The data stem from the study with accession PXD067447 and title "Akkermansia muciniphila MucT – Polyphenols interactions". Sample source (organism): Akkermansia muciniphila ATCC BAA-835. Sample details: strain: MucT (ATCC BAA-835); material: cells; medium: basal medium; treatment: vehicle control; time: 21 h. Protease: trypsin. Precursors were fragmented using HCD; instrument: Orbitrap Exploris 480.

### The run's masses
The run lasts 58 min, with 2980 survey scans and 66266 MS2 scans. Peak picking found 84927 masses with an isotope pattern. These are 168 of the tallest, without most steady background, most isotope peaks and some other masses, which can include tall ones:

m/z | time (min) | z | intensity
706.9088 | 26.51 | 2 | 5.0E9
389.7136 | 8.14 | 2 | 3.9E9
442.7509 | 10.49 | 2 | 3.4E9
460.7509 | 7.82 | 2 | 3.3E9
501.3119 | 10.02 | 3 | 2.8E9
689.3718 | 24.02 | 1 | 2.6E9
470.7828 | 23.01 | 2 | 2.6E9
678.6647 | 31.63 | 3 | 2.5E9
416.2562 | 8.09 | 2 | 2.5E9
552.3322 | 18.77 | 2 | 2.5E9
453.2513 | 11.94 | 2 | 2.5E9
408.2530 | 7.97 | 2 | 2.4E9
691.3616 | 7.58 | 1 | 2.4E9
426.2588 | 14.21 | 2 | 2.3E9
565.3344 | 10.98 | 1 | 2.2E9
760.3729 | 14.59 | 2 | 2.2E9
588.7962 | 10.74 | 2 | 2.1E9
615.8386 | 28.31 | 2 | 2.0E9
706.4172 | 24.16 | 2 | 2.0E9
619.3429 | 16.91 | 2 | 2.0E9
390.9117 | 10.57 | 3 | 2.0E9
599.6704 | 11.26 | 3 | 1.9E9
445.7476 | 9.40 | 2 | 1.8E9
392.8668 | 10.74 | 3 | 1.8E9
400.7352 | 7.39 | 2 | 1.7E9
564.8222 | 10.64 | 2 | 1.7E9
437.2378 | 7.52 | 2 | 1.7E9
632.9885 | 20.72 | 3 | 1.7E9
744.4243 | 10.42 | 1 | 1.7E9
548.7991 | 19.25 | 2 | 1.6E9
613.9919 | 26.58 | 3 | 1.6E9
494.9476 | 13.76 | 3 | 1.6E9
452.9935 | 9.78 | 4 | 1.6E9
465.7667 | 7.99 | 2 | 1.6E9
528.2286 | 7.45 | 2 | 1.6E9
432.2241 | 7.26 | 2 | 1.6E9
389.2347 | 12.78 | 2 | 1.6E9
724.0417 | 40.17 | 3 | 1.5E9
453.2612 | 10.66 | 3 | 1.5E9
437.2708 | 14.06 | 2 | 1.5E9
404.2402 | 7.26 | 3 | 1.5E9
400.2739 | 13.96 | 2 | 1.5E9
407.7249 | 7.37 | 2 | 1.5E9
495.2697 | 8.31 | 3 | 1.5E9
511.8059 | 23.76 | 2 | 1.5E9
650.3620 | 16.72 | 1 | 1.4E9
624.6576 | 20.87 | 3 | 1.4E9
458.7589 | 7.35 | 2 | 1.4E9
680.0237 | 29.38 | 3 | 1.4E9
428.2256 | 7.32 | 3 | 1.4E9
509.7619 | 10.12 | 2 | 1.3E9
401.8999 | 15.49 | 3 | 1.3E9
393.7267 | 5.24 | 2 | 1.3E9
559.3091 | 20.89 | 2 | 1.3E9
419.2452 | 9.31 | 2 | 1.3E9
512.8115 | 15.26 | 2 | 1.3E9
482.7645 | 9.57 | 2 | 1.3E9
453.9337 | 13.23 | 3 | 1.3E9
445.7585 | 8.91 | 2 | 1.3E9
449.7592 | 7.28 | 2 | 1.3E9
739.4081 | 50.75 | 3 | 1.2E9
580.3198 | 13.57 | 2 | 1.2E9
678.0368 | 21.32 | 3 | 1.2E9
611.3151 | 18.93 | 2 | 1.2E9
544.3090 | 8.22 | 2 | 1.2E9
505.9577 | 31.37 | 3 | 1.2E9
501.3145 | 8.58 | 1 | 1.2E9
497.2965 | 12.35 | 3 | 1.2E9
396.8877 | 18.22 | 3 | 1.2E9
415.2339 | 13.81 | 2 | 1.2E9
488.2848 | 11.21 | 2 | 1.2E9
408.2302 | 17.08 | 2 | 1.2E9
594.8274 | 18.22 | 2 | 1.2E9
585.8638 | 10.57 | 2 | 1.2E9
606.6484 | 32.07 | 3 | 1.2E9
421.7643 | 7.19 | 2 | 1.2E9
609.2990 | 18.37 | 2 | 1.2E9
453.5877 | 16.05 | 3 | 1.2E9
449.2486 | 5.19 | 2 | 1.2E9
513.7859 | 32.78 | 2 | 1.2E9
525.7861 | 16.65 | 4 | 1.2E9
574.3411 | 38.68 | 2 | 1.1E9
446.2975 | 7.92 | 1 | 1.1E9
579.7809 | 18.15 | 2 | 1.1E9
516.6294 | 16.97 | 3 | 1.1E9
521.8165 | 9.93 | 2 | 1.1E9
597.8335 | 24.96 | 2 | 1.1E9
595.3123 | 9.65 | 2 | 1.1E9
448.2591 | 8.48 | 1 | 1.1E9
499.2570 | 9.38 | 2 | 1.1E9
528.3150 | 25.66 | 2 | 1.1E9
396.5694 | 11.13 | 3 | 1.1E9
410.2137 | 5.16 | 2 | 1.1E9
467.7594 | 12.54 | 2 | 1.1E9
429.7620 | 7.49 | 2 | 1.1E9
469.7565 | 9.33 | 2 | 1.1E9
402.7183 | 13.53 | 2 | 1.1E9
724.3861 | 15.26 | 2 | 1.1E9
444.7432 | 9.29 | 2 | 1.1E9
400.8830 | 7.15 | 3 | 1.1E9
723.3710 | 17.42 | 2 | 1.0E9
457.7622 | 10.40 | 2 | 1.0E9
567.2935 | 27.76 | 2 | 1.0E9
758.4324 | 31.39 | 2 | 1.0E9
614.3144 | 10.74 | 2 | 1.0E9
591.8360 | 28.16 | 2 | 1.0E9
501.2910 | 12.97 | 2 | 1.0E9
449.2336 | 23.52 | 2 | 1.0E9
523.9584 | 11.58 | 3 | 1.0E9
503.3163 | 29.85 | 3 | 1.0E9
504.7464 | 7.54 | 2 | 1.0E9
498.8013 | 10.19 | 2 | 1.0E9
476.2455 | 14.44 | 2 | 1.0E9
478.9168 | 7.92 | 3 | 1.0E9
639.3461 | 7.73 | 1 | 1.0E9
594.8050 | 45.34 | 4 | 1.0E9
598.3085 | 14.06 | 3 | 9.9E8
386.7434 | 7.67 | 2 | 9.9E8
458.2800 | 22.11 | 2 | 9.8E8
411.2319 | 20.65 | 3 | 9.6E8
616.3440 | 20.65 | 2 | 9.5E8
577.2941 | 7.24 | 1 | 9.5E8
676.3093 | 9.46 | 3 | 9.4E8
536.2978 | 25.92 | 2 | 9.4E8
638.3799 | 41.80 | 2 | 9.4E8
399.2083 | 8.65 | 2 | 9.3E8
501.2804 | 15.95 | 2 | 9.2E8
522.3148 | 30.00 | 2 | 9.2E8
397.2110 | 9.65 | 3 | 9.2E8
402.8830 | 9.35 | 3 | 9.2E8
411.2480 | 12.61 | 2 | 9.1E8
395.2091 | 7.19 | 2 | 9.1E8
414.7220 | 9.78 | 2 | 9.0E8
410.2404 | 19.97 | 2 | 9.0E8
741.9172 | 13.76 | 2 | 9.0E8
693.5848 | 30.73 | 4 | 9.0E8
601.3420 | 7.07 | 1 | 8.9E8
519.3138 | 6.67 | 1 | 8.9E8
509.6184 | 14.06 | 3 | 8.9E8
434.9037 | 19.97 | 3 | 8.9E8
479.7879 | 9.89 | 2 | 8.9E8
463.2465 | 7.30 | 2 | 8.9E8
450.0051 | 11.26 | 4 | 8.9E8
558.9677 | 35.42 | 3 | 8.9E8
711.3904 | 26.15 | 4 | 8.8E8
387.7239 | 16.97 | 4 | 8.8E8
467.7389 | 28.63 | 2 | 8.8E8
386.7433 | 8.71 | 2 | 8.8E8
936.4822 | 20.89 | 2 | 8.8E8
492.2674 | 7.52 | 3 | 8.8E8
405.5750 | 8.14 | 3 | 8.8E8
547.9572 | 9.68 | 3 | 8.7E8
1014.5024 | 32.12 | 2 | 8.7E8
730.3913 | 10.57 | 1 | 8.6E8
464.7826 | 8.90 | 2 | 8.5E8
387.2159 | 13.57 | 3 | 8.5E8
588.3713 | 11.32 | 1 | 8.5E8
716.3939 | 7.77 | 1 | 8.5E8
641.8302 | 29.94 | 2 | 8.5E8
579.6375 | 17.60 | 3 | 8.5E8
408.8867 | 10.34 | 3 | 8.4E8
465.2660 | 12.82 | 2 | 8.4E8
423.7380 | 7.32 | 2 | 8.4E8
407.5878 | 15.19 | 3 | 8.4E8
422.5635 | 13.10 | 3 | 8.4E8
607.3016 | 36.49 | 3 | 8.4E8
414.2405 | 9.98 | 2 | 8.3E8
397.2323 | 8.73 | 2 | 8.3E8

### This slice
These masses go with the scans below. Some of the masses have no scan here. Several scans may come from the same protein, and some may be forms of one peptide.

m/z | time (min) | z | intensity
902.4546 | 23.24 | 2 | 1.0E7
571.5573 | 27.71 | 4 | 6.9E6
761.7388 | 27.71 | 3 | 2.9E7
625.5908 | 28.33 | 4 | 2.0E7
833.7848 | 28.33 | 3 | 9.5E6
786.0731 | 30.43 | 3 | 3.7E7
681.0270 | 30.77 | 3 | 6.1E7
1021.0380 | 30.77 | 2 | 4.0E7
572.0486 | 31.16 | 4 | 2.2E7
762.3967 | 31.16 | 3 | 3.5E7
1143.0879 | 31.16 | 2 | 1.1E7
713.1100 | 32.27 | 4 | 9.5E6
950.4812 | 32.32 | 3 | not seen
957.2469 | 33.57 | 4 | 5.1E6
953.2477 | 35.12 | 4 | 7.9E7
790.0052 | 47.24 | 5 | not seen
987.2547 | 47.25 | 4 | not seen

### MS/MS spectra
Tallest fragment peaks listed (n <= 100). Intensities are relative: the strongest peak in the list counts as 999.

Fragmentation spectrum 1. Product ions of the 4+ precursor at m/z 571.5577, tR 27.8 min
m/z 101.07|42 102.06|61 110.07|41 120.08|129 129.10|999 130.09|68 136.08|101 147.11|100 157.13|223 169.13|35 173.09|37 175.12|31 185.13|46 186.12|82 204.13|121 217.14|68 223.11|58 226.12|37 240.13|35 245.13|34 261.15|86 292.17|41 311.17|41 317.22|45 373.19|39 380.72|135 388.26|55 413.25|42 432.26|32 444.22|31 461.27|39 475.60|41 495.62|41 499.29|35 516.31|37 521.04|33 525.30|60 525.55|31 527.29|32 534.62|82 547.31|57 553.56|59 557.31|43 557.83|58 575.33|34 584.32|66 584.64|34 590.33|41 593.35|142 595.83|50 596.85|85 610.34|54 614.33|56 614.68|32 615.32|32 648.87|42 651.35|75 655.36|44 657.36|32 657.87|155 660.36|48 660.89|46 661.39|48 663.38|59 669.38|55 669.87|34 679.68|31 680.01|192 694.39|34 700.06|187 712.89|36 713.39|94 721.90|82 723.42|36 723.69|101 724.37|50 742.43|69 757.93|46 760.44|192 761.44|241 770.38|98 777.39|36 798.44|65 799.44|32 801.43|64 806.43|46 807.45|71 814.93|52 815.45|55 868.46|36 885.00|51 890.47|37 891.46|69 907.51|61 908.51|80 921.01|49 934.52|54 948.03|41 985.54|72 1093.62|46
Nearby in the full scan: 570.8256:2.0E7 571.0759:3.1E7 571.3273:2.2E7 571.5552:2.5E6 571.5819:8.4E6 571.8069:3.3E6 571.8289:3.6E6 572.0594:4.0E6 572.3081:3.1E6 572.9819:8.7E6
Shortlist:
#1 NKGINGADAQEALDRVGITVNK (almost certain, 99%)
Source protein: Serine hydroxymethyltransferase (glyA, B2UM06)
Peaks accounted for: y1-H2O at 129.10, y12^2+ at 657.87, y11^2+ at 593.35, y1 at 147.11, b8 at 770.38, y13-NH3^2+ at 713.39, y2 at 261.15, y13^2+ at 721.90, y1-NH3 at 130.09, b6 at 584.32, imm(E) at 102.06, y10^2+ at 557.83, y15^2+ at 814.93, b4 at 413.25, imm(Q) at 101.07, y12-H2O^2+ at 648.87, y4 at 461.27, b2-NH3 at 226.12, b15^2+ at 777.39, y13-H2O^2+ at 712.89, b5 at 527.29

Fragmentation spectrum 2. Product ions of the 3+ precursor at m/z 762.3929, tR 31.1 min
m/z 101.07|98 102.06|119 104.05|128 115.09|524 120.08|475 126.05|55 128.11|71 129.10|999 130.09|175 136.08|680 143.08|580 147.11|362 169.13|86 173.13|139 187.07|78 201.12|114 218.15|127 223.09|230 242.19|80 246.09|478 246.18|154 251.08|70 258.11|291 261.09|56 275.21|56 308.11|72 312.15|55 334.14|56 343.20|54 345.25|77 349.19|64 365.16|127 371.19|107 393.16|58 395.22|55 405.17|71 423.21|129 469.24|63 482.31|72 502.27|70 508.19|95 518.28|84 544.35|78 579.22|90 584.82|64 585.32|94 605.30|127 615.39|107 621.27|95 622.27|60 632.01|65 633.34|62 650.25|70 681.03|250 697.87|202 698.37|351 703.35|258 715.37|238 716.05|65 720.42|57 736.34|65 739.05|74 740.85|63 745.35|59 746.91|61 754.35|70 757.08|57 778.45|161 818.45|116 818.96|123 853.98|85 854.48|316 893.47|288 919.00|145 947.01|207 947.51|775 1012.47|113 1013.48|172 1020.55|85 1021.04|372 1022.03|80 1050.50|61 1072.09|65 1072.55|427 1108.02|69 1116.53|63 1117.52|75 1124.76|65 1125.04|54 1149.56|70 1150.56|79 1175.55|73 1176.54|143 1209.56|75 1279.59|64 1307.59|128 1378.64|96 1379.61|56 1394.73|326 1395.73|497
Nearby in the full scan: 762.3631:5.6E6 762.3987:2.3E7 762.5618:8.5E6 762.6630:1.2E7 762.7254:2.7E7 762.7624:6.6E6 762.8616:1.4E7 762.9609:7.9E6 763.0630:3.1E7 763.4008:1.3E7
Shortlist:
#1 AACFGEALKPEFKDYAAQVVK (almost certain, 99%)
Source protein: Serine hydroxymethyltransferase (glyA, B2UM06)
Peaks accounted for: y1-H2O at 129.10, imm(Y) at 136.08, b2 at 143.08, a2 at 115.09, y12 iso1 at 1395.73, b3 at 246.09, imm(F) at 120.08, y1 at 147.11, y12 at 1394.73, internal-GEA at 258.11, y8 at 893.47, y17^2+ at 947.01, y12^2+ at 697.87, y1-NH3 at 130.09, y7 at 778.45, y2 at 246.18, y3^2+ at 173.13, a4 at 365.16, imm(E) at 102.06, y14^2+ at 818.45, internal-GEAL at 371.19, y6 at 615.39, imm(Q) at 101.07, b6 at 579.22, y18^2+ at 1020.55, y15^2+ at 853.98, y5 at 544.35, y3 at 345.25, b11 at 1117.52, internal-CFG at 308.11, internal-KPEF at 502.27, b7 at 650.25, y10^2+ at 584.82, a7 at 622.27, b14-H2O^2+ at 745.35, b4 at 393.16, internal-FGE at 334.14

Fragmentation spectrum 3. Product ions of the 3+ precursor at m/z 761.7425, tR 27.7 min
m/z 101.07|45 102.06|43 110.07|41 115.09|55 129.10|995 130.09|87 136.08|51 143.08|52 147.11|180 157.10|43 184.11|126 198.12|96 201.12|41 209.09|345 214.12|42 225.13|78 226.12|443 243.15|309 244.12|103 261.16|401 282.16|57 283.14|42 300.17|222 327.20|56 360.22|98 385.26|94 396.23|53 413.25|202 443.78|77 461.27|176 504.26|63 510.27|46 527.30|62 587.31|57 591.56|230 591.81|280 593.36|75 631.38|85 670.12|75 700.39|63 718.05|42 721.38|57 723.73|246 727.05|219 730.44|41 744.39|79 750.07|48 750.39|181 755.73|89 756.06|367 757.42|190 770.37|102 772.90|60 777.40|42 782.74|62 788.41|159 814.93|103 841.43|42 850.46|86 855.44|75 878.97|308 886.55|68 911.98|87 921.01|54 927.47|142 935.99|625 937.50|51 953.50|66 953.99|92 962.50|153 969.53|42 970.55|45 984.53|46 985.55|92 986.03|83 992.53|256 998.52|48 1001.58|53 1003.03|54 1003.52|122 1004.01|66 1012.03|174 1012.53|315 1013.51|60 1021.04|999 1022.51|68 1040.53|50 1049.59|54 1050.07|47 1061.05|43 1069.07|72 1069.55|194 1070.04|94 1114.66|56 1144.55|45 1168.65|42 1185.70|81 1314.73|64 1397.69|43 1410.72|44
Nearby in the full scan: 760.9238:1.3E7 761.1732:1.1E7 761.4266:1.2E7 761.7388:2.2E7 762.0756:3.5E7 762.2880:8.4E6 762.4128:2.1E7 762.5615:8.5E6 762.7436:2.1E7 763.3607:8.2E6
Same neutral mass as scan 1, in a different charge state and at about the same time. The peaks in common include that scan's b5, b8, b15^2+, y1, y2, y4, y11^2+ and y15^2+.
Shortlist:
#1 NKGINGADAQEALDRVGITVNK (almost certain, 99%)
Source protein: Serine hydroxymethyltransferase (glyA, B2UM06)
Peaks accounted for: y20^2+ at 1021.04, y1-H2O at 129.10, y18^2+ at 935.99, b2-NH3 at 226.12, y2 at 261.16, precursor-NH3^3+ at 756.06, y20-NH3^2+ at 1012.53, b2 at 243.15, y17^2+ at 878.97, y19^2+ at 992.53, y21^3+ at 723.73, b3 at 300.17, b4 at 413.25, y14^2+ at 757.42, y1 at 147.11, y4 at 461.27, b20^2+ at 1012.03, b19^2+ at 962.50, y18-NH3^2+ at 927.47, b20-NH3^2+ at 1003.52, y2-NH3 at 244.12, y15^2+ at 814.93, b8 at 770.37, y3 at 360.22, b4-H2O^2+ at 198.12, a4 at 385.26, b19-NH3^2+ at 953.99, precursor-H2O^3+ at 755.73, y1-NH3 at 130.09, b18^2+ at 911.98, y16^2+ at 850.46, y6 at 631.38, y11 at 1185.70, b2-H2O at 225.13, y8^2+ at 443.78, b17^2+ at 855.44, y11^2+ at 593.36, b21^2+ at 1069.07, y8 at 886.55, b19-H2O^2+ at 953.50, y12 at 1314.73, b5 at 527.30, b3-H2O at 282.16, y10 at 1114.66, b20-H2O^2+ at 1003.03, y9 at 1001.58, b4-NH3 at 396.23, b5-NH3 at 510.27, y9-NH3 at 984.53, imm(Q) at 101.07, b14 at 1397.69, internal-VG at 157.10, imm(E) at 102.06, b3-NH3 at 283.14, b9 at 841.43, internal-VN at 214.12, b15^2+ at 777.40, y11-NH3 at 1168.65, y7 at 730.44, internal-TV at 201.12

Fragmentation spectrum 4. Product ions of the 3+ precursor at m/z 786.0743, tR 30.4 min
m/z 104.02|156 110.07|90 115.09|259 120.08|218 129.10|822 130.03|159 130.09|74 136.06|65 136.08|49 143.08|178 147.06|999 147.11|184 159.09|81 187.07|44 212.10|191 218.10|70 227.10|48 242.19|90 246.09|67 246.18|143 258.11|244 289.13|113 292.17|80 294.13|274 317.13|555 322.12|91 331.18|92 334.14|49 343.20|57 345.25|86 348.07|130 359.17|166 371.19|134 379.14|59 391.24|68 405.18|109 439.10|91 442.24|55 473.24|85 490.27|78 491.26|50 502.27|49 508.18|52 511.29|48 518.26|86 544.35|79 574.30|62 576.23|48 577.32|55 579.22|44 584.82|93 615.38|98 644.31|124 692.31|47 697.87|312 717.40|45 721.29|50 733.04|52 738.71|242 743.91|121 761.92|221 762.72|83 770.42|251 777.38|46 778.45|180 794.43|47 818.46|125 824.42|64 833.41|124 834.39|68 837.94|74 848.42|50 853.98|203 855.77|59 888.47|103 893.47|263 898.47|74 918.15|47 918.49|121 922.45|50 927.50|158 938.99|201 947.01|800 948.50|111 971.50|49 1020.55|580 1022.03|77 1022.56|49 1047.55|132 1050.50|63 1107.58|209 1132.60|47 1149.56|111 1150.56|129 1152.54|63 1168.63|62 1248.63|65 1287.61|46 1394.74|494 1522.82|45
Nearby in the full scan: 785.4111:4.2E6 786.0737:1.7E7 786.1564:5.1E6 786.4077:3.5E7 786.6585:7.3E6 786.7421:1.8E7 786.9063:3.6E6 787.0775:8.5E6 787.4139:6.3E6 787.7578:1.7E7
Against scan 2, this peptide measures about 71.04 Da heavier. Recurring here: that scan's y8, y10^2+, y12, y12^2+, y14^2+, y15^2+, y17^2+ and y18^2+. Moved by the same mass: scan 2's b3 to 317.13, b7 to 721.29.
Shortlist:
#1 AAC[Propionamide]FGEALKPEFKDYAAQVVK (highly likely, 90%)
Source protein: Serine hydroxymethyltransferase (glyA, B2UM06)
Peaks accounted for: y1-H2O at 129.10, y17^2+ at 947.01, y18^2+ at 1020.55, b3 at 317.13, y12 at 1394.74, y12^2+ at 697.87, internal-C[Propionamide]F-CO at 294.13, y8 at 893.47, a2 at 115.09, internal-GEA at 258.11, y19^3+ at 738.71, y13^2+ at 761.92, imm(F) at 120.08, y19^2+ at 1107.58, y15^2+ at 853.98, y1 at 147.11, y7 at 778.45, b2 at 143.08, y2 at 246.18, internal-GEAL at 371.19, y14^2+ at 818.46, y16^2+ at 918.49, a3 at 289.13, internal-FGEA at 405.18, y6 at 615.38, y10^2+ at 584.82, internal-C[Propionamide]F at 322.12, internal-LK at 242.19, y3 at 345.25, y5 at 544.35, y1-NH3 at 130.09, internal-AC[Propionamide]-CO at 218.10, b8 at 834.39, internal-AC[Propionamide] at 246.09, y10 at 1168.63, internal-C[Propionamide]FG at 379.14, internal-C[Propionamide]FGE at 508.18, b7 at 721.29, imm(Y) at 136.08, internal-KPEF at 502.27, internal-FGE at 334.14, internal-PE at 227.10, y9^2+ at 511.29, y13 at 1522.82, internal-GE at 187.07

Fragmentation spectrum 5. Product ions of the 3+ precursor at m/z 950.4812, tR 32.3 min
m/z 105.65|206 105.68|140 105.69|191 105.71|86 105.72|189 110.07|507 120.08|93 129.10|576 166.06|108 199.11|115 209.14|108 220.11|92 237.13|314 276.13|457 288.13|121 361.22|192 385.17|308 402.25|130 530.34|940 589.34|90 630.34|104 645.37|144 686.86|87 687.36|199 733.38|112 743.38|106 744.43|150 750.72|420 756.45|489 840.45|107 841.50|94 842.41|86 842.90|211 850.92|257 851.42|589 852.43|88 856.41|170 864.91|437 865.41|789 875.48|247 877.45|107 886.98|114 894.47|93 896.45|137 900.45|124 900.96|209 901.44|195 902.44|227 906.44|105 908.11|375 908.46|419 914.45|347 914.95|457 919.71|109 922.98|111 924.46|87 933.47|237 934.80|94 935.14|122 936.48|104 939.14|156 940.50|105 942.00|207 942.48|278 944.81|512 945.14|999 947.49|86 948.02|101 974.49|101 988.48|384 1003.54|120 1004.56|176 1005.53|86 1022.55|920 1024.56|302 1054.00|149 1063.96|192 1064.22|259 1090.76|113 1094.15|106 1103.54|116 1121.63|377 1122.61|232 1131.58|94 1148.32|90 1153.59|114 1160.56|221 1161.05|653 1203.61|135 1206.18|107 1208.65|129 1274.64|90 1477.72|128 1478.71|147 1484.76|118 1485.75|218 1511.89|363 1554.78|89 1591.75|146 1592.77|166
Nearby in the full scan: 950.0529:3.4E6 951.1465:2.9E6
Shortlist:
#1 MAELGFRVVSNGTDNHVFMVDLRNK (highly likely, 90%)
Source protein: Serine hydroxymethyltransferase (glyA, B2UM06)
Peaks accounted for: precursor-NH3^3+ iso1 at 945.14, y4 at 530.34, y8 at 1022.55, b16^2+ iso1 at 865.41, y1-H2O at 129.10, precursor-NH3^3+ at 944.81, imm(H) at 110.07, y16-H2O^2+ at 914.95, b16^2+ at 864.91, y9 at 1121.63, b17^2+ at 914.45, y7 at 875.48, b21^2+ at 1160.56, b15 iso1 at 1592.77, y6 at 744.43, b14 iso1 at 1478.71, b15 at 1591.75, y5 at 645.37, b14 at 1477.72, b9 at 1003.54, imm(F) at 120.08, y11^2+ at 686.86, y8-NH3 at 1005.53

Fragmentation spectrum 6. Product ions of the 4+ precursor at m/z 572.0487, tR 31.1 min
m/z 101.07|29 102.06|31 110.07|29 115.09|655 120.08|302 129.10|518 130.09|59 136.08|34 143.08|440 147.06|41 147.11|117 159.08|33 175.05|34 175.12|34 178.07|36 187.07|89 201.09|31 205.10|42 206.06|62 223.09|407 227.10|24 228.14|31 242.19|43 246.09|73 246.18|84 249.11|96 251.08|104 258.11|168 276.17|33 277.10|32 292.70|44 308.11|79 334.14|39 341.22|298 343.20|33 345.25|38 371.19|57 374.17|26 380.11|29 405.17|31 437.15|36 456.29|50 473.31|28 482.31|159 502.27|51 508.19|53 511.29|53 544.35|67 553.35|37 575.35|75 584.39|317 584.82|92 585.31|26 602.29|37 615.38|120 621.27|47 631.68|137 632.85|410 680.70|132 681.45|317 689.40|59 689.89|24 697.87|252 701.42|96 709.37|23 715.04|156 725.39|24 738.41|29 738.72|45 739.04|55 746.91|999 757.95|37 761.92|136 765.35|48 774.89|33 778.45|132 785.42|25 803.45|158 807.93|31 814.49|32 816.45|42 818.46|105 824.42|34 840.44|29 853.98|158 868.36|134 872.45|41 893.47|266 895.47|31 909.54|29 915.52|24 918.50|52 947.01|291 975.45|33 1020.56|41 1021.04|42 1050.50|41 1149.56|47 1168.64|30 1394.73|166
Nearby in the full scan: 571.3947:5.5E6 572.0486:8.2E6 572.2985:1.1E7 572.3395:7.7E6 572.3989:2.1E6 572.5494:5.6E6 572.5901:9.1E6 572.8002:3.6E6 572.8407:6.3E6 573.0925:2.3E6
The same neutral mass as scan 2, in a different charge state and at about the same time. Recurring here: that scan's y7, y8, y10^2+, y12, y12^2+, y14^2+, y15^2+ and y17^2+.
Shortlist:
#1 AACFGEALKPEFKDYAAQVVK (almost certain, 99%)
Source protein: Serine hydroxymethyltransferase (glyA, B2UM06)
Peaks accounted for: a2 at 115.09, y1-H2O at 129.10, b2 at 143.08, imm(F) at 120.08, y17^2+ at 947.01, y8 at 893.47, y12^2+ at 697.87, internal-GEA at 258.11, y12 at 1394.73, y15^2+ at 853.98, y19^3+ at 715.04, y17^3+ at 631.68, y13^2+ at 761.92, y18^3+ at 680.70, y7 at 778.45, y6 at 615.38, y1 at 147.11, y14^2+ at 818.46, y10^2+ at 584.82, y2 at 246.18, internal-CFG at 308.11, b3 at 246.09, y5 at 544.35, y1-NH3 at 130.09, internal-GEAL at 371.19, y9^2+ at 511.29, y16^2+ at 918.50, internal-KPEF at 502.27, internal-FGE at 334.14, y3 at 345.25, internal-CFGE at 437.15, imm(Y) at 136.08, imm(E) at 102.06, y10 at 1168.64, imm(Q) at 101.07, y4 at 473.31, internal-PEF at 374.17

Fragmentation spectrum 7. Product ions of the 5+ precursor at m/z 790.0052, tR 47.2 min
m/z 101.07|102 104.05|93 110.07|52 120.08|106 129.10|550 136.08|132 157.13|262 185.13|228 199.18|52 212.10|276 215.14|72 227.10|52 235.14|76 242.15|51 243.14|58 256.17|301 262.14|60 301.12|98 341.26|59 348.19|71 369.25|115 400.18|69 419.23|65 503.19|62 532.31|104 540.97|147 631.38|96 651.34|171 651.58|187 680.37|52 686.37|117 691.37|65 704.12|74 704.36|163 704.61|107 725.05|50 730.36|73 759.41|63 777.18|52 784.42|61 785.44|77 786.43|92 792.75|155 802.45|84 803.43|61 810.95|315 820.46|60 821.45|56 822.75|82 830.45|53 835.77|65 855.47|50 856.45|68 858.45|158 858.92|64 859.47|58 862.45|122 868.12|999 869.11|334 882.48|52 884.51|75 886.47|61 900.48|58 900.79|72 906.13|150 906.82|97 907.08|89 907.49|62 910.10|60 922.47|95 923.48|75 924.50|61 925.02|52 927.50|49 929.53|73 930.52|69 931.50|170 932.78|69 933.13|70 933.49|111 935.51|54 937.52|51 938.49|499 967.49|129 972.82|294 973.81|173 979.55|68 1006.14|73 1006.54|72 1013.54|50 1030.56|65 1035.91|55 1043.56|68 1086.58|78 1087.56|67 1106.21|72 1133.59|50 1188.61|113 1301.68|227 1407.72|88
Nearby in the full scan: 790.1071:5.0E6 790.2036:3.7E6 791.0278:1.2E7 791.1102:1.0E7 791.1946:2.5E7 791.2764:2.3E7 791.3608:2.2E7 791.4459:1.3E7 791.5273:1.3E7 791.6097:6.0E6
Shortlist:
#1 ALALYVGDQVCPNPEGFSQLKEEVSAFNRNFRLPH (highly likely, 90%)
Source protein: Serine hydroxymethyltransferase (glyA, B2UM06)
Peaks accounted for: y22^3+ at 868.12, y24^3+ at 938.49, b3 at 256.17, y25^3+ at 972.82, a2 at 157.13, b2 at 185.13, y22^2+ at 1301.68, b9 at 931.50, y14^2+ at 858.45, y20^3+ at 792.75, y23^3+ at 906.13, imm(Y) at 136.08, b4 at 369.25, y20^2+ at 1188.61, imm(F) at 120.08, b5 at 532.31, imm(Q) at 101.07, internal-GDQ at 301.12, b6 at 631.38, y15^2+ at 922.47, y18^2+ at 1086.58, b8-H2O at 785.44, internal-ALY at 348.19, b10 at 1030.56, y21^3+ at 835.77, b8 at 803.43, a4 at 341.26, imm(H) at 110.07, b10-NH3 at 1013.54, b11 at 1133.59

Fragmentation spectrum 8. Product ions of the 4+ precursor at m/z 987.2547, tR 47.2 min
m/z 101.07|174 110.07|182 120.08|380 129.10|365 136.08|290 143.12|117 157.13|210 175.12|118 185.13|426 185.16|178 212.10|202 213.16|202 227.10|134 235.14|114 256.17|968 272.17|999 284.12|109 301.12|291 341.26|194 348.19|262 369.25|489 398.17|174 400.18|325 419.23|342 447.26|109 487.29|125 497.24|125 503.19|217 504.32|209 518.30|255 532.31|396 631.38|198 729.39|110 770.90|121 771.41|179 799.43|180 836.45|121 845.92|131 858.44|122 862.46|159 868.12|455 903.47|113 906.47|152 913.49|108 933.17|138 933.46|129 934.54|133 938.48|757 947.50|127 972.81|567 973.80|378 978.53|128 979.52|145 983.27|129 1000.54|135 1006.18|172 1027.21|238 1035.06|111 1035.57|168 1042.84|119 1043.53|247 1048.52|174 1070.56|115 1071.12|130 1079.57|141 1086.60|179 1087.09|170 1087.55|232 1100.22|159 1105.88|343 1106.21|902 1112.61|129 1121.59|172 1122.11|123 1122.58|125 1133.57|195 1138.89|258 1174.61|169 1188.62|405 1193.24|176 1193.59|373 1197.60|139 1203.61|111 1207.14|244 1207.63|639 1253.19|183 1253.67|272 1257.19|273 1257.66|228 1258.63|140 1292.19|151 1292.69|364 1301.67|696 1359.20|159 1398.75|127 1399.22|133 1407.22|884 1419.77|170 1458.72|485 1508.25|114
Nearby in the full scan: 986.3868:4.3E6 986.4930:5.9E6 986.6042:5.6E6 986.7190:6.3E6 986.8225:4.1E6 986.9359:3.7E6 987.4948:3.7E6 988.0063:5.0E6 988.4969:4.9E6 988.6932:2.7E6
The same neutral mass as scan 7, at another charge and at about the same time. The peaks in common include scan 7's b6, b11, y14^2+, y20^2+, y22^2+, y22^3+, y24^3+ and y25^3+.
Shortlist:
#1 ALALYVGDQVCPNPEGFSQLKEEVSAFNRNFRLPH (highly likely, 90%)
Source protein: Serine hydroxymethyltransferase (glyA, B2UM06)
Peaks accounted for: b3 at 256.17, y29^3+ iso1 at 1106.21, y24^2+ at 1407.22, y24^3+ at 938.48, y22^2+ at 1301.67, y25^3+ at 972.81, b4 at 369.25, y25^2+ at 1458.72, y22^3+ at 868.12, b2 at 185.13, y20^2+ at 1188.62, b5 at 532.31, imm(F) at 120.08, y29^3+ at 1105.88, internal-VGDQ at 400.18, internal-GDQ at 301.12, imm(Y) at 136.08, internal-ALY at 348.19, y30^3+ at 1138.89, a2 at 157.13, a5 at 504.32, b6 at 631.38, b11 at 1133.57, a4 at 341.26, imm(H) at 110.07, y31^3+ at 1193.24, y27^3+ at 1048.52, internal-NPEG at 398.17, imm(Q) at 101.07, y14^2+ at 858.44, y26^2+ at 1508.25, y12^2+ at 729.39, internal-ALYV at 447.26, internal-PEG at 284.12, b9-H2O at 913.49

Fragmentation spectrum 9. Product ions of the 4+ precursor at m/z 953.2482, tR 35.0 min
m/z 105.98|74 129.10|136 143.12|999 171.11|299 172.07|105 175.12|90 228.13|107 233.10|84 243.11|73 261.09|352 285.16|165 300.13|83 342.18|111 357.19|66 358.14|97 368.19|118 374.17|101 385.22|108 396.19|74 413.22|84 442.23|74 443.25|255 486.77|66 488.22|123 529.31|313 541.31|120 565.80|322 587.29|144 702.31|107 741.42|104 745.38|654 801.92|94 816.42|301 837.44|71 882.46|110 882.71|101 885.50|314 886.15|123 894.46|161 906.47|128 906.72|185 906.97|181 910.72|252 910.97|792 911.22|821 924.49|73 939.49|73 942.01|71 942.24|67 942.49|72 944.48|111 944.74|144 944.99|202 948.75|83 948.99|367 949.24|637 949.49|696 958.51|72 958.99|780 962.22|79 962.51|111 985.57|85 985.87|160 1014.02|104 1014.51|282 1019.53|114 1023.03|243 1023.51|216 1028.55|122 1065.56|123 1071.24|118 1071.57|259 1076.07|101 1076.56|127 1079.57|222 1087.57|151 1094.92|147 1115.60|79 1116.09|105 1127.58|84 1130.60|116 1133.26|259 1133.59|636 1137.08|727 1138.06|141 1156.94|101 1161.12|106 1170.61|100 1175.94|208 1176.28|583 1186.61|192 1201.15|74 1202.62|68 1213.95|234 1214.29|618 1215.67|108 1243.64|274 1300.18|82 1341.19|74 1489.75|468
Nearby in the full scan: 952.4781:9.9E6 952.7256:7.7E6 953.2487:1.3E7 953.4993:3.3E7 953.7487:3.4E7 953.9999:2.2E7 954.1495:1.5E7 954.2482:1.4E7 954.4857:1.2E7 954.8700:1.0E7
Shortlist:
#1 GINGADAQEALDRVGITVNKNAIPFDTGSPMKPSGIR (almost certain, 99%)
Source protein: Serine hydroxymethyltransferase (glyA, B2UM06)
Peaks accounted for: a2 at 143.12, y35^4+ iso2 at 911.22, y35^4+ iso1 at 910.97, y18-H2O^2+ at 949.49, y14^2+ at 745.38, precursor-NH3^4+ iso1 at 949.24, y32^3+ iso1 at 1133.59, y35^3+ iso1 at 1214.29, y34^3+ iso1 at 1176.28, y14 at 1489.75, precursor-NH3^4+ at 948.99, y11^2+ at 565.80, y8 at 885.50, y5 at 529.31, b2 at 171.11, y32^3+ at 1133.26, y30^3+ iso1 at 1071.57, y8^2+ at 443.25, y35^4+ at 910.72, y35^3+ at 1213.95, y34^3+ at 1175.94, b3 at 285.16, y17^2+ at 894.46, y31^3+ at 1094.92, y29^3+ at 1028.55, y30^3+ at 1071.24, y11 at 1130.60, b4 at 342.18, b18-NH3^2+ at 882.46, a5 at 385.22, b23^2+ at 1161.12, y33^3+ at 1156.94, internal-NGAD at 358.14, y15^2+ at 801.92, y1 at 175.12, b5 at 413.22, precursor-H2O^4+ at 948.75, y21^2+ at 1115.60, b5-NH3 at 396.19, internal-QEAL at 442.23, internal-NGA at 243.11, y18^2+ at 958.51, y16^2+ at 837.44, y9^2+ at 486.77, internal-NKN at 357.19
Another precursor seems to contribute: MEINVDIQPDCTATLKASIPAETTAAR, charge 3, m/z 953.81; its peaks: b2 at 261.09, b3 at 374.17, b4 at 488.22, b5 at 587.29, b6 at 702.31, y8 at 816.42, y11 at 1087.57, y12 at 1215.67

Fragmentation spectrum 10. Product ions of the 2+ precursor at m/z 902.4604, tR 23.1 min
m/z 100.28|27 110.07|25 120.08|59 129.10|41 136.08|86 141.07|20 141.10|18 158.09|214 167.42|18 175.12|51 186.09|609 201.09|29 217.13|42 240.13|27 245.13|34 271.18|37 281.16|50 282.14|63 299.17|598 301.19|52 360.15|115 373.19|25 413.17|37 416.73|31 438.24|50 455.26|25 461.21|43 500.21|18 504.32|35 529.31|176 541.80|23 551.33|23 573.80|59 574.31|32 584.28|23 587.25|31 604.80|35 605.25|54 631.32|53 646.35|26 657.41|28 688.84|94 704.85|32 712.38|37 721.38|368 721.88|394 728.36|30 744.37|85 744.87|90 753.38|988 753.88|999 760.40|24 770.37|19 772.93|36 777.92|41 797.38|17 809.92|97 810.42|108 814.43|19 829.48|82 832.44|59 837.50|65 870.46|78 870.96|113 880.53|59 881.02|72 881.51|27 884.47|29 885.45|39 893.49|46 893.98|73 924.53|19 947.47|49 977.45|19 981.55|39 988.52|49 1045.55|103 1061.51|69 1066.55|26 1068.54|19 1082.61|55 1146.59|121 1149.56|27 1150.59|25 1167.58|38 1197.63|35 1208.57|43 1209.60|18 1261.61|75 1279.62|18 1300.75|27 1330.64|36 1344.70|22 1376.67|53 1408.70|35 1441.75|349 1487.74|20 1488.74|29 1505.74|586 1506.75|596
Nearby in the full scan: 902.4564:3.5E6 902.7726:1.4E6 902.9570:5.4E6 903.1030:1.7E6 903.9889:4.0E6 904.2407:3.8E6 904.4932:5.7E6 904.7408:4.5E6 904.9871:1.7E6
Shortlist:
#1 NAIPFDTGSPM[Oxidation]KPSGIR (almost certain, 99%)
Source protein: Serine hydroxymethyltransferase (glyA, B2UM06)
Peaks accounted for: y14^2+ iso1 at 753.88, y14^2+ at 753.38, b2 at 186.09, b3 at 299.17, y14 iso1 at 1506.75, y14 at 1505.74, y14-CH4SO^2+ iso1 at 721.88, y14-CH4SO^2+ at 721.38, y14-CH4SO at 1441.75, a2 at 158.09, y5 at 529.31, y11 at 1146.59, internal-PFD at 360.15, precursor-CH4SO^2+ iso1 at 870.96, y15^2+ iso1 at 810.42, y10 at 1045.55, y15^2+ at 809.92, y14-NH3^2+ at 744.87, y14-H2O^2+ at 744.37, precursor-CH4SO^2+ at 870.46, y12 at 1261.61, y8-CH4SO at 837.50, b3-NH3 at 282.14, y11^2+ at 573.80, imm(F) at 120.08, internal-PFDTGS at 605.25, y12^2+ at 631.32, y1 at 175.12, b3-H2O at 281.16, y9 at 988.52, internal-PF-CO at 217.13, y15-CH4SO^2+ at 777.92, y10-CH4SO at 981.55, a3 at 271.18, y13 at 1408.70, internal-PF at 245.13, y13^2+ at 704.85, y8-NH3 at 884.47, y14-H2O iso1 at 1488.74, y6 at 657.41, internal-PM[Oxidation]K at 373.19, y11-CH4SO^2+ at 541.80, y13-CH4SO at 1344.70, y14-H2O at 1487.74, y9-CH4SO at 924.53

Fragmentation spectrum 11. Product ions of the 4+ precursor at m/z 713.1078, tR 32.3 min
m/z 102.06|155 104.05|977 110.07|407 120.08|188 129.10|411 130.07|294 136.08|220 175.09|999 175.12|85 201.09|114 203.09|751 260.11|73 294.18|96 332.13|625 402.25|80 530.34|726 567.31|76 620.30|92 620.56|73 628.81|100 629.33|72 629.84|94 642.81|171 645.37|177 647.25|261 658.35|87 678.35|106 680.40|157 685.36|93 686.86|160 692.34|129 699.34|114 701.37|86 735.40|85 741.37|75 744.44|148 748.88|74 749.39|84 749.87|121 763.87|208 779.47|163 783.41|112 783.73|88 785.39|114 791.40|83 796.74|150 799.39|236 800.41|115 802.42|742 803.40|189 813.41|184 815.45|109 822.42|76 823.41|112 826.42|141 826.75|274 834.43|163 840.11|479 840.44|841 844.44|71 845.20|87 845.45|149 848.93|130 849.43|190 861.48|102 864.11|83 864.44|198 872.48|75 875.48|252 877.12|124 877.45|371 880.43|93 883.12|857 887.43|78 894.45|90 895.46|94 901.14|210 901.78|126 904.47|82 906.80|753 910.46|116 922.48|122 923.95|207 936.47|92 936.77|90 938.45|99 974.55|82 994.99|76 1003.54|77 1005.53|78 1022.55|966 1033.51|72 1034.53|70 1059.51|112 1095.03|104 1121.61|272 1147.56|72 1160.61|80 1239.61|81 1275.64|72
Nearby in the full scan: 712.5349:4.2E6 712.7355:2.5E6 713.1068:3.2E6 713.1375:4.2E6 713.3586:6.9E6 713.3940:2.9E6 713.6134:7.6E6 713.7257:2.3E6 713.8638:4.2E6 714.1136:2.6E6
The same neutral mass as scan 5, at another charge and at about the same time. Recurring here: that scan's b9, y4, y5, y6, y7, y8, y9 and y11^2+.
Shortlist:
#1 MAELGFRVVSNGTDNHVFMVDLRNK (highly likely, 90%)
Source protein: Serine hydroxymethyltransferase (glyA, B2UM06)
Peaks accounted for: a2 at 175.09, imm(M) at 104.05, y8 at 1022.55, y23^3+ at 883.12, y24^3+ at 906.80, b2 at 203.09, y21^3+ at 802.42, y4 at 530.34, b3 at 332.13, y22^3+ at 840.11, y1-H2O at 129.10, imm(H) at 110.07, y9 at 1121.61, y7 at 875.48, y16^2+ at 923.95, imm(F) at 120.08, y5 at 645.37, y11^2+ at 686.86, imm(E) at 102.06, y6 at 744.44, b24^3+ at 901.78, internal-AE at 201.09, y14^2+ at 823.41, y20^3+ at 783.41, y11-NH3^2+ at 678.35, y10^2+ at 629.84, y15^2+ at 880.43, b8 at 904.47, y8-NH3 at 1005.53, b9 at 1003.54

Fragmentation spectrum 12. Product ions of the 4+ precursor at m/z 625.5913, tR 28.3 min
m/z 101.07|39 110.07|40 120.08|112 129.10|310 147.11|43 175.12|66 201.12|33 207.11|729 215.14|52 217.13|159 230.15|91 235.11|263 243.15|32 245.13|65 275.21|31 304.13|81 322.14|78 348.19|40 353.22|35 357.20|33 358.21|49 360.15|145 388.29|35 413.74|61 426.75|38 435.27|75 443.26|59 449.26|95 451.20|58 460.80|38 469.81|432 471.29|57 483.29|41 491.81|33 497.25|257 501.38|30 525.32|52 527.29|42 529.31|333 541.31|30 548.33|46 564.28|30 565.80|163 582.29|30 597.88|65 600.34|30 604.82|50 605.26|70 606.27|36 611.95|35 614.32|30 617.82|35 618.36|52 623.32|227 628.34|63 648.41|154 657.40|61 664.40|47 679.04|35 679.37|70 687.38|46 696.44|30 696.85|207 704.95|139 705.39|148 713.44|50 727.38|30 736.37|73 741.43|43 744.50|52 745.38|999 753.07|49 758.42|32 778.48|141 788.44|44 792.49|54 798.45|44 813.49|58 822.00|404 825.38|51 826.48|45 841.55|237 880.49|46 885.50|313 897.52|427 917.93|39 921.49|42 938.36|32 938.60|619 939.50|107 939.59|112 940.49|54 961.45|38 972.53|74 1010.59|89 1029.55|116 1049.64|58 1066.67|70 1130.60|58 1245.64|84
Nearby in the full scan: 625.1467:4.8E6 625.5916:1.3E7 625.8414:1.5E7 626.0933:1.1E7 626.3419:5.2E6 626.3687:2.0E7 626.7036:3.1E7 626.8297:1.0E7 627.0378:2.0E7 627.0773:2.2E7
Compared with scan 9, this peptide measures about 1310.63 Da lighter. The peaks in common include scan 9's y1, y5, y8, y8^2+, y11, y11^2+ and y14^2+.
Shortlist:
#1 VGITVNKNAIPFDTGSPMKPSGIR (almost certain, 99%)
Source protein: Serine hydroxymethyltransferase (glyA, B2UM06)
Peaks accounted for: y14^2+ at 745.38, b9 at 897.52, y5 at 529.31, y8 at 885.50, a2 at 129.10, y14^3+ at 497.25, y12^2+ at 623.32, y13^2+ at 696.85, y11^2+ at 565.80, internal-PF-CO at 217.13, internal-PFD at 360.15, y10 at 1029.55, imm(F) at 120.08, b9^2+ at 449.26, b10 at 1010.59, y12 at 1245.64, y9 at 972.53, y14-H2O^2+ at 736.37, internal-PFDTGS at 605.26, y1 at 175.12, internal-PF at 245.13, y6 at 657.40, b8^2+ at 413.74, y8^2+ at 443.26, y11 at 1130.60, internal-IT at 215.14, b9-NH3 at 880.49, b8 at 826.48, y7 at 788.44, b4-H2O at 353.22, internal-PMK at 357.20, internal-TV at 201.12, internal-NK at 243.15, y12-H2O^2+ at 614.32, b14-NH3^2+ at 727.38
Another precursor seems to contribute: SFSFITKQPPGSVLLKK, charge 3, m/z 626.37; its peaks: y1 at 147.11, b2 at 235.11, y2 at 275.21, b3 at 322.14, y3 at 388.29, y4 at 501.38, b5 at 582.29, y7 at 744.50, y8 at 841.55, y9 at 938.60, y10 at 1066.67

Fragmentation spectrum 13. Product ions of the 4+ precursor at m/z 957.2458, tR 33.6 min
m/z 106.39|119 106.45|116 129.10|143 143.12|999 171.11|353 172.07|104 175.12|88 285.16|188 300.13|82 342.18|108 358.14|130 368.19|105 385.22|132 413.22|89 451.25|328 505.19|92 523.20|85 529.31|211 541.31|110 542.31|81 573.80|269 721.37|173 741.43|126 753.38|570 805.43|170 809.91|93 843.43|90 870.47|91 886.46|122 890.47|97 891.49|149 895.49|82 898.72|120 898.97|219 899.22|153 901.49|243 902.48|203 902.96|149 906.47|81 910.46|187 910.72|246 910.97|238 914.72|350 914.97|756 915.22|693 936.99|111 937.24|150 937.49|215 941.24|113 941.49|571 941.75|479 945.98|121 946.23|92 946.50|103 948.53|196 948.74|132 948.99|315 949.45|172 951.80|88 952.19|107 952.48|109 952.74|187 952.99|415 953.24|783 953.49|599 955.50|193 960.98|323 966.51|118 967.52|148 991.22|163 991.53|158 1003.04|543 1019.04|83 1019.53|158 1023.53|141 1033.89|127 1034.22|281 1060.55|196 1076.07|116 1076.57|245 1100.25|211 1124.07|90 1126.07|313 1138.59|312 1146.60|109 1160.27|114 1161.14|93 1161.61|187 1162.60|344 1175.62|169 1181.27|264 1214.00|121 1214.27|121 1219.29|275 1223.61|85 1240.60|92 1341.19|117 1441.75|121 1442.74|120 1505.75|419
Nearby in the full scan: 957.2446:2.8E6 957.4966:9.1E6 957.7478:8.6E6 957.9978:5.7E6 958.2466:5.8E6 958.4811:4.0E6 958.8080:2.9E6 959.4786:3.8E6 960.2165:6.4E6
Against scan 9, this peptide measures about 15.99 Da heavier. Shared peaks include that scan's b2, b3, b4, b5, y1 and y5. Shifted by that mass, divided by the ion's charge: that scan's y8 to 901.49, y8^2+ to 451.25, y11 to 1146.60, y11^2+ to 573.80, y14 to 1505.75.
Shortlist:
#1 GINGADAQEALDRVGITVNKNAIPFDTGSPM[Oxidation]KPSGIR (highly likely, 90%)
Source protein: Serine hydroxymethyltransferase (glyA, B2UM06)
Peaks accounted for: a2 at 143.12, precursor-NH3^4+ iso1 at 953.24, y35^4+ iso1 at 914.97, y35^4+ iso2 at 915.22, precursor-NH3^4+ iso2 at 953.49, y14^2+ at 753.38, b20-H2O^2+ at 1003.04, y14 at 1505.75, precursor-NH3^4+ at 952.99, b2 at 171.11, y35^4+ at 914.72, y8^2+ at 451.25, y32^3+ at 1138.59, y29^3+ iso1 at 1034.22, y35^3+ at 1219.29, y11^2+ at 573.80, y34^3+ at 1181.27, y30^3+ at 1076.57, y8 at 901.49, y5 at 529.31, y31^3+ at 1100.25, b21-NH3^2+ at 1060.55, b3 at 285.16, precursor-H2O^4+ at 952.74, y14-CH4SO^2+ at 721.37, y19-CH4SO^2+ at 991.53, y19^2+ at 1023.53, a5 at 385.22, internal-NGAD at 358.14, y29^3+ at 1033.89, y27-NH3^2+ at 1441.75, y18^2+ at 966.51, precursor-CH4SO^4+ at 941.24, y11 at 1146.60, b4 at 342.18, y15^2+ at 809.91, b5 at 413.22, y1 at 175.12

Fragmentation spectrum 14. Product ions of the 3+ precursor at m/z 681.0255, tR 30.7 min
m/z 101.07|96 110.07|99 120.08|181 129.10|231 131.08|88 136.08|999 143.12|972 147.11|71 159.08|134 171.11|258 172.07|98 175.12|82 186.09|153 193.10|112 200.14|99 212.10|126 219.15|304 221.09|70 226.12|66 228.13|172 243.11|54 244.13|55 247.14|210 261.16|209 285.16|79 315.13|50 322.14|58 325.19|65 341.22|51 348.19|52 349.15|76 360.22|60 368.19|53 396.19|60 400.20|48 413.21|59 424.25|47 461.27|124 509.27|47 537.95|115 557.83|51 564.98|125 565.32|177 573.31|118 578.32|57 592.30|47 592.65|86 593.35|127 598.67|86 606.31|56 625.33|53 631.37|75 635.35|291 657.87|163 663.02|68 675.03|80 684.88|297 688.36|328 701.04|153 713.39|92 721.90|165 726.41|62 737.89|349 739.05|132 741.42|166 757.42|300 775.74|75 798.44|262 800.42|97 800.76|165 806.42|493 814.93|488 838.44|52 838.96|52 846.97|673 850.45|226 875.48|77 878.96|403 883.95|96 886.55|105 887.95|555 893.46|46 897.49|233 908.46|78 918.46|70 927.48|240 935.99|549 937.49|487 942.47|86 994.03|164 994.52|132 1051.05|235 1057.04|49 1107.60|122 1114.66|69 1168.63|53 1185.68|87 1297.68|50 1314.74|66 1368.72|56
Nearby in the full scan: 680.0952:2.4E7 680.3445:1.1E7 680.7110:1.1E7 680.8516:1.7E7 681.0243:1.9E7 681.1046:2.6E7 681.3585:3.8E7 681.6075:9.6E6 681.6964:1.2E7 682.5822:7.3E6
Relative to scan 1, the neutral mass is about 242.15 Da lighter. The peaks in common include scan 1's y1, y2, y4, y10^2+, y11^2+, y12^2+, y13^2+ and y15^2+. Moved by the same mass: scan 1's b5 to 285.16 (b3 here).
Shortlist:
#1 GINGADAQEALDRVGITVNK (almost certain, 99%)
Source protein: Serine hydroxymethyltransferase (glyA, B2UM06)
Peaks accounted for: a2 at 143.12, y18^2+ at 935.99, y15-NH3^2+ at 806.42, y15^2+ at 814.93, y17^2+ at 878.96, y14^2+ at 757.42, b2 at 171.11, y18-NH3^2+ at 927.48, y1-H2O at 129.10, y16^2+ at 850.45, y2 at 261.16, y13^2+ at 721.90, y12^2+ at 657.87, y11^2+ at 593.35, y4 at 461.27, y8 at 886.55, imm(Q) at 101.07, y13-NH3^2+ at 713.39, y2^2+ at 131.08, y11 at 1185.68, precursor-H2O^3+ at 675.03, b3 at 285.16, y6 at 631.37, y1 at 147.11, y10 at 1114.66, y12 at 1314.74, b5-NH3 at 396.19, y3 at 360.22, b5 at 413.21, y2-NH3 at 244.13, internal-NGA at 243.11, y10^2+ at 557.83, internal-DAQ at 315.13

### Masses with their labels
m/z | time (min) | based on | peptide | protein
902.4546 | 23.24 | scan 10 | NAIPFDTGSPM[Oxidation]KPSGIR | glyA
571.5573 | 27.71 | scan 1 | NKGINGADAQEALDRVGITVNK | glyA
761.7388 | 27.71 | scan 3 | NKGINGADAQEALDRVGITVNK | glyA
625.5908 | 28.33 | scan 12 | VGITVNKNAIPFDTGSPMKPSGIR | glyA
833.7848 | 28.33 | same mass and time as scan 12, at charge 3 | VGITVNKNAIPFDTGSPMKPSGIR | glyA
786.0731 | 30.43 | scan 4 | AAC[Propionamide]FGEALKPEFKDYAAQVVK | glyA
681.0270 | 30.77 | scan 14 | GINGADAQEALDRVGITVNK | glyA
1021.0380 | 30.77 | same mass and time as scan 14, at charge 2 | GINGADAQEALDRVGITVNK | glyA
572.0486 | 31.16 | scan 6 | AACFGEALKPEFKDYAAQVVK | glyA
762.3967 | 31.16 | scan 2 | AACFGEALKPEFKDYAAQVVK | glyA
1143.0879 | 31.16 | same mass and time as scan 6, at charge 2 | AACFGEALKPEFKDYAAQVVK | glyA
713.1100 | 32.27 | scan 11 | MAELGFRVVSNGTDNHVFMVDLRNK | glyA
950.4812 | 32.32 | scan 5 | MAELGFRVVSNGTDNHVFMVDLRNK | glyA
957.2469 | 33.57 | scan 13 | GINGADAQEALDRVGITVNKNAIPFDTGSPM[Oxidation]KPSGIR | glyA
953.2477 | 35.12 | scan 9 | GINGADAQEALDRVGITVNKNAIPFDTGSPMKPSGIR | glyA
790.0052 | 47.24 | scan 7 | ALALYVGDQVCPNPEGFSQLKEEVSAFNRNFRLPH | glyA
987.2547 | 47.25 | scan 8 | ALALYVGDQVCPNPEGFSQLKEEVSAFNRNFRLPH | glyA

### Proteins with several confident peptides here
- Scans 1, 2, 3, 4, 5, 6, 7, 8, 9, 10, 11, 12, 13 and 14: 8 peptides of Serine hydroxymethyltransferase (glyA, B2UM06). These scans cover residues 416-436, 445-506 and 532-566 of its 566 residues.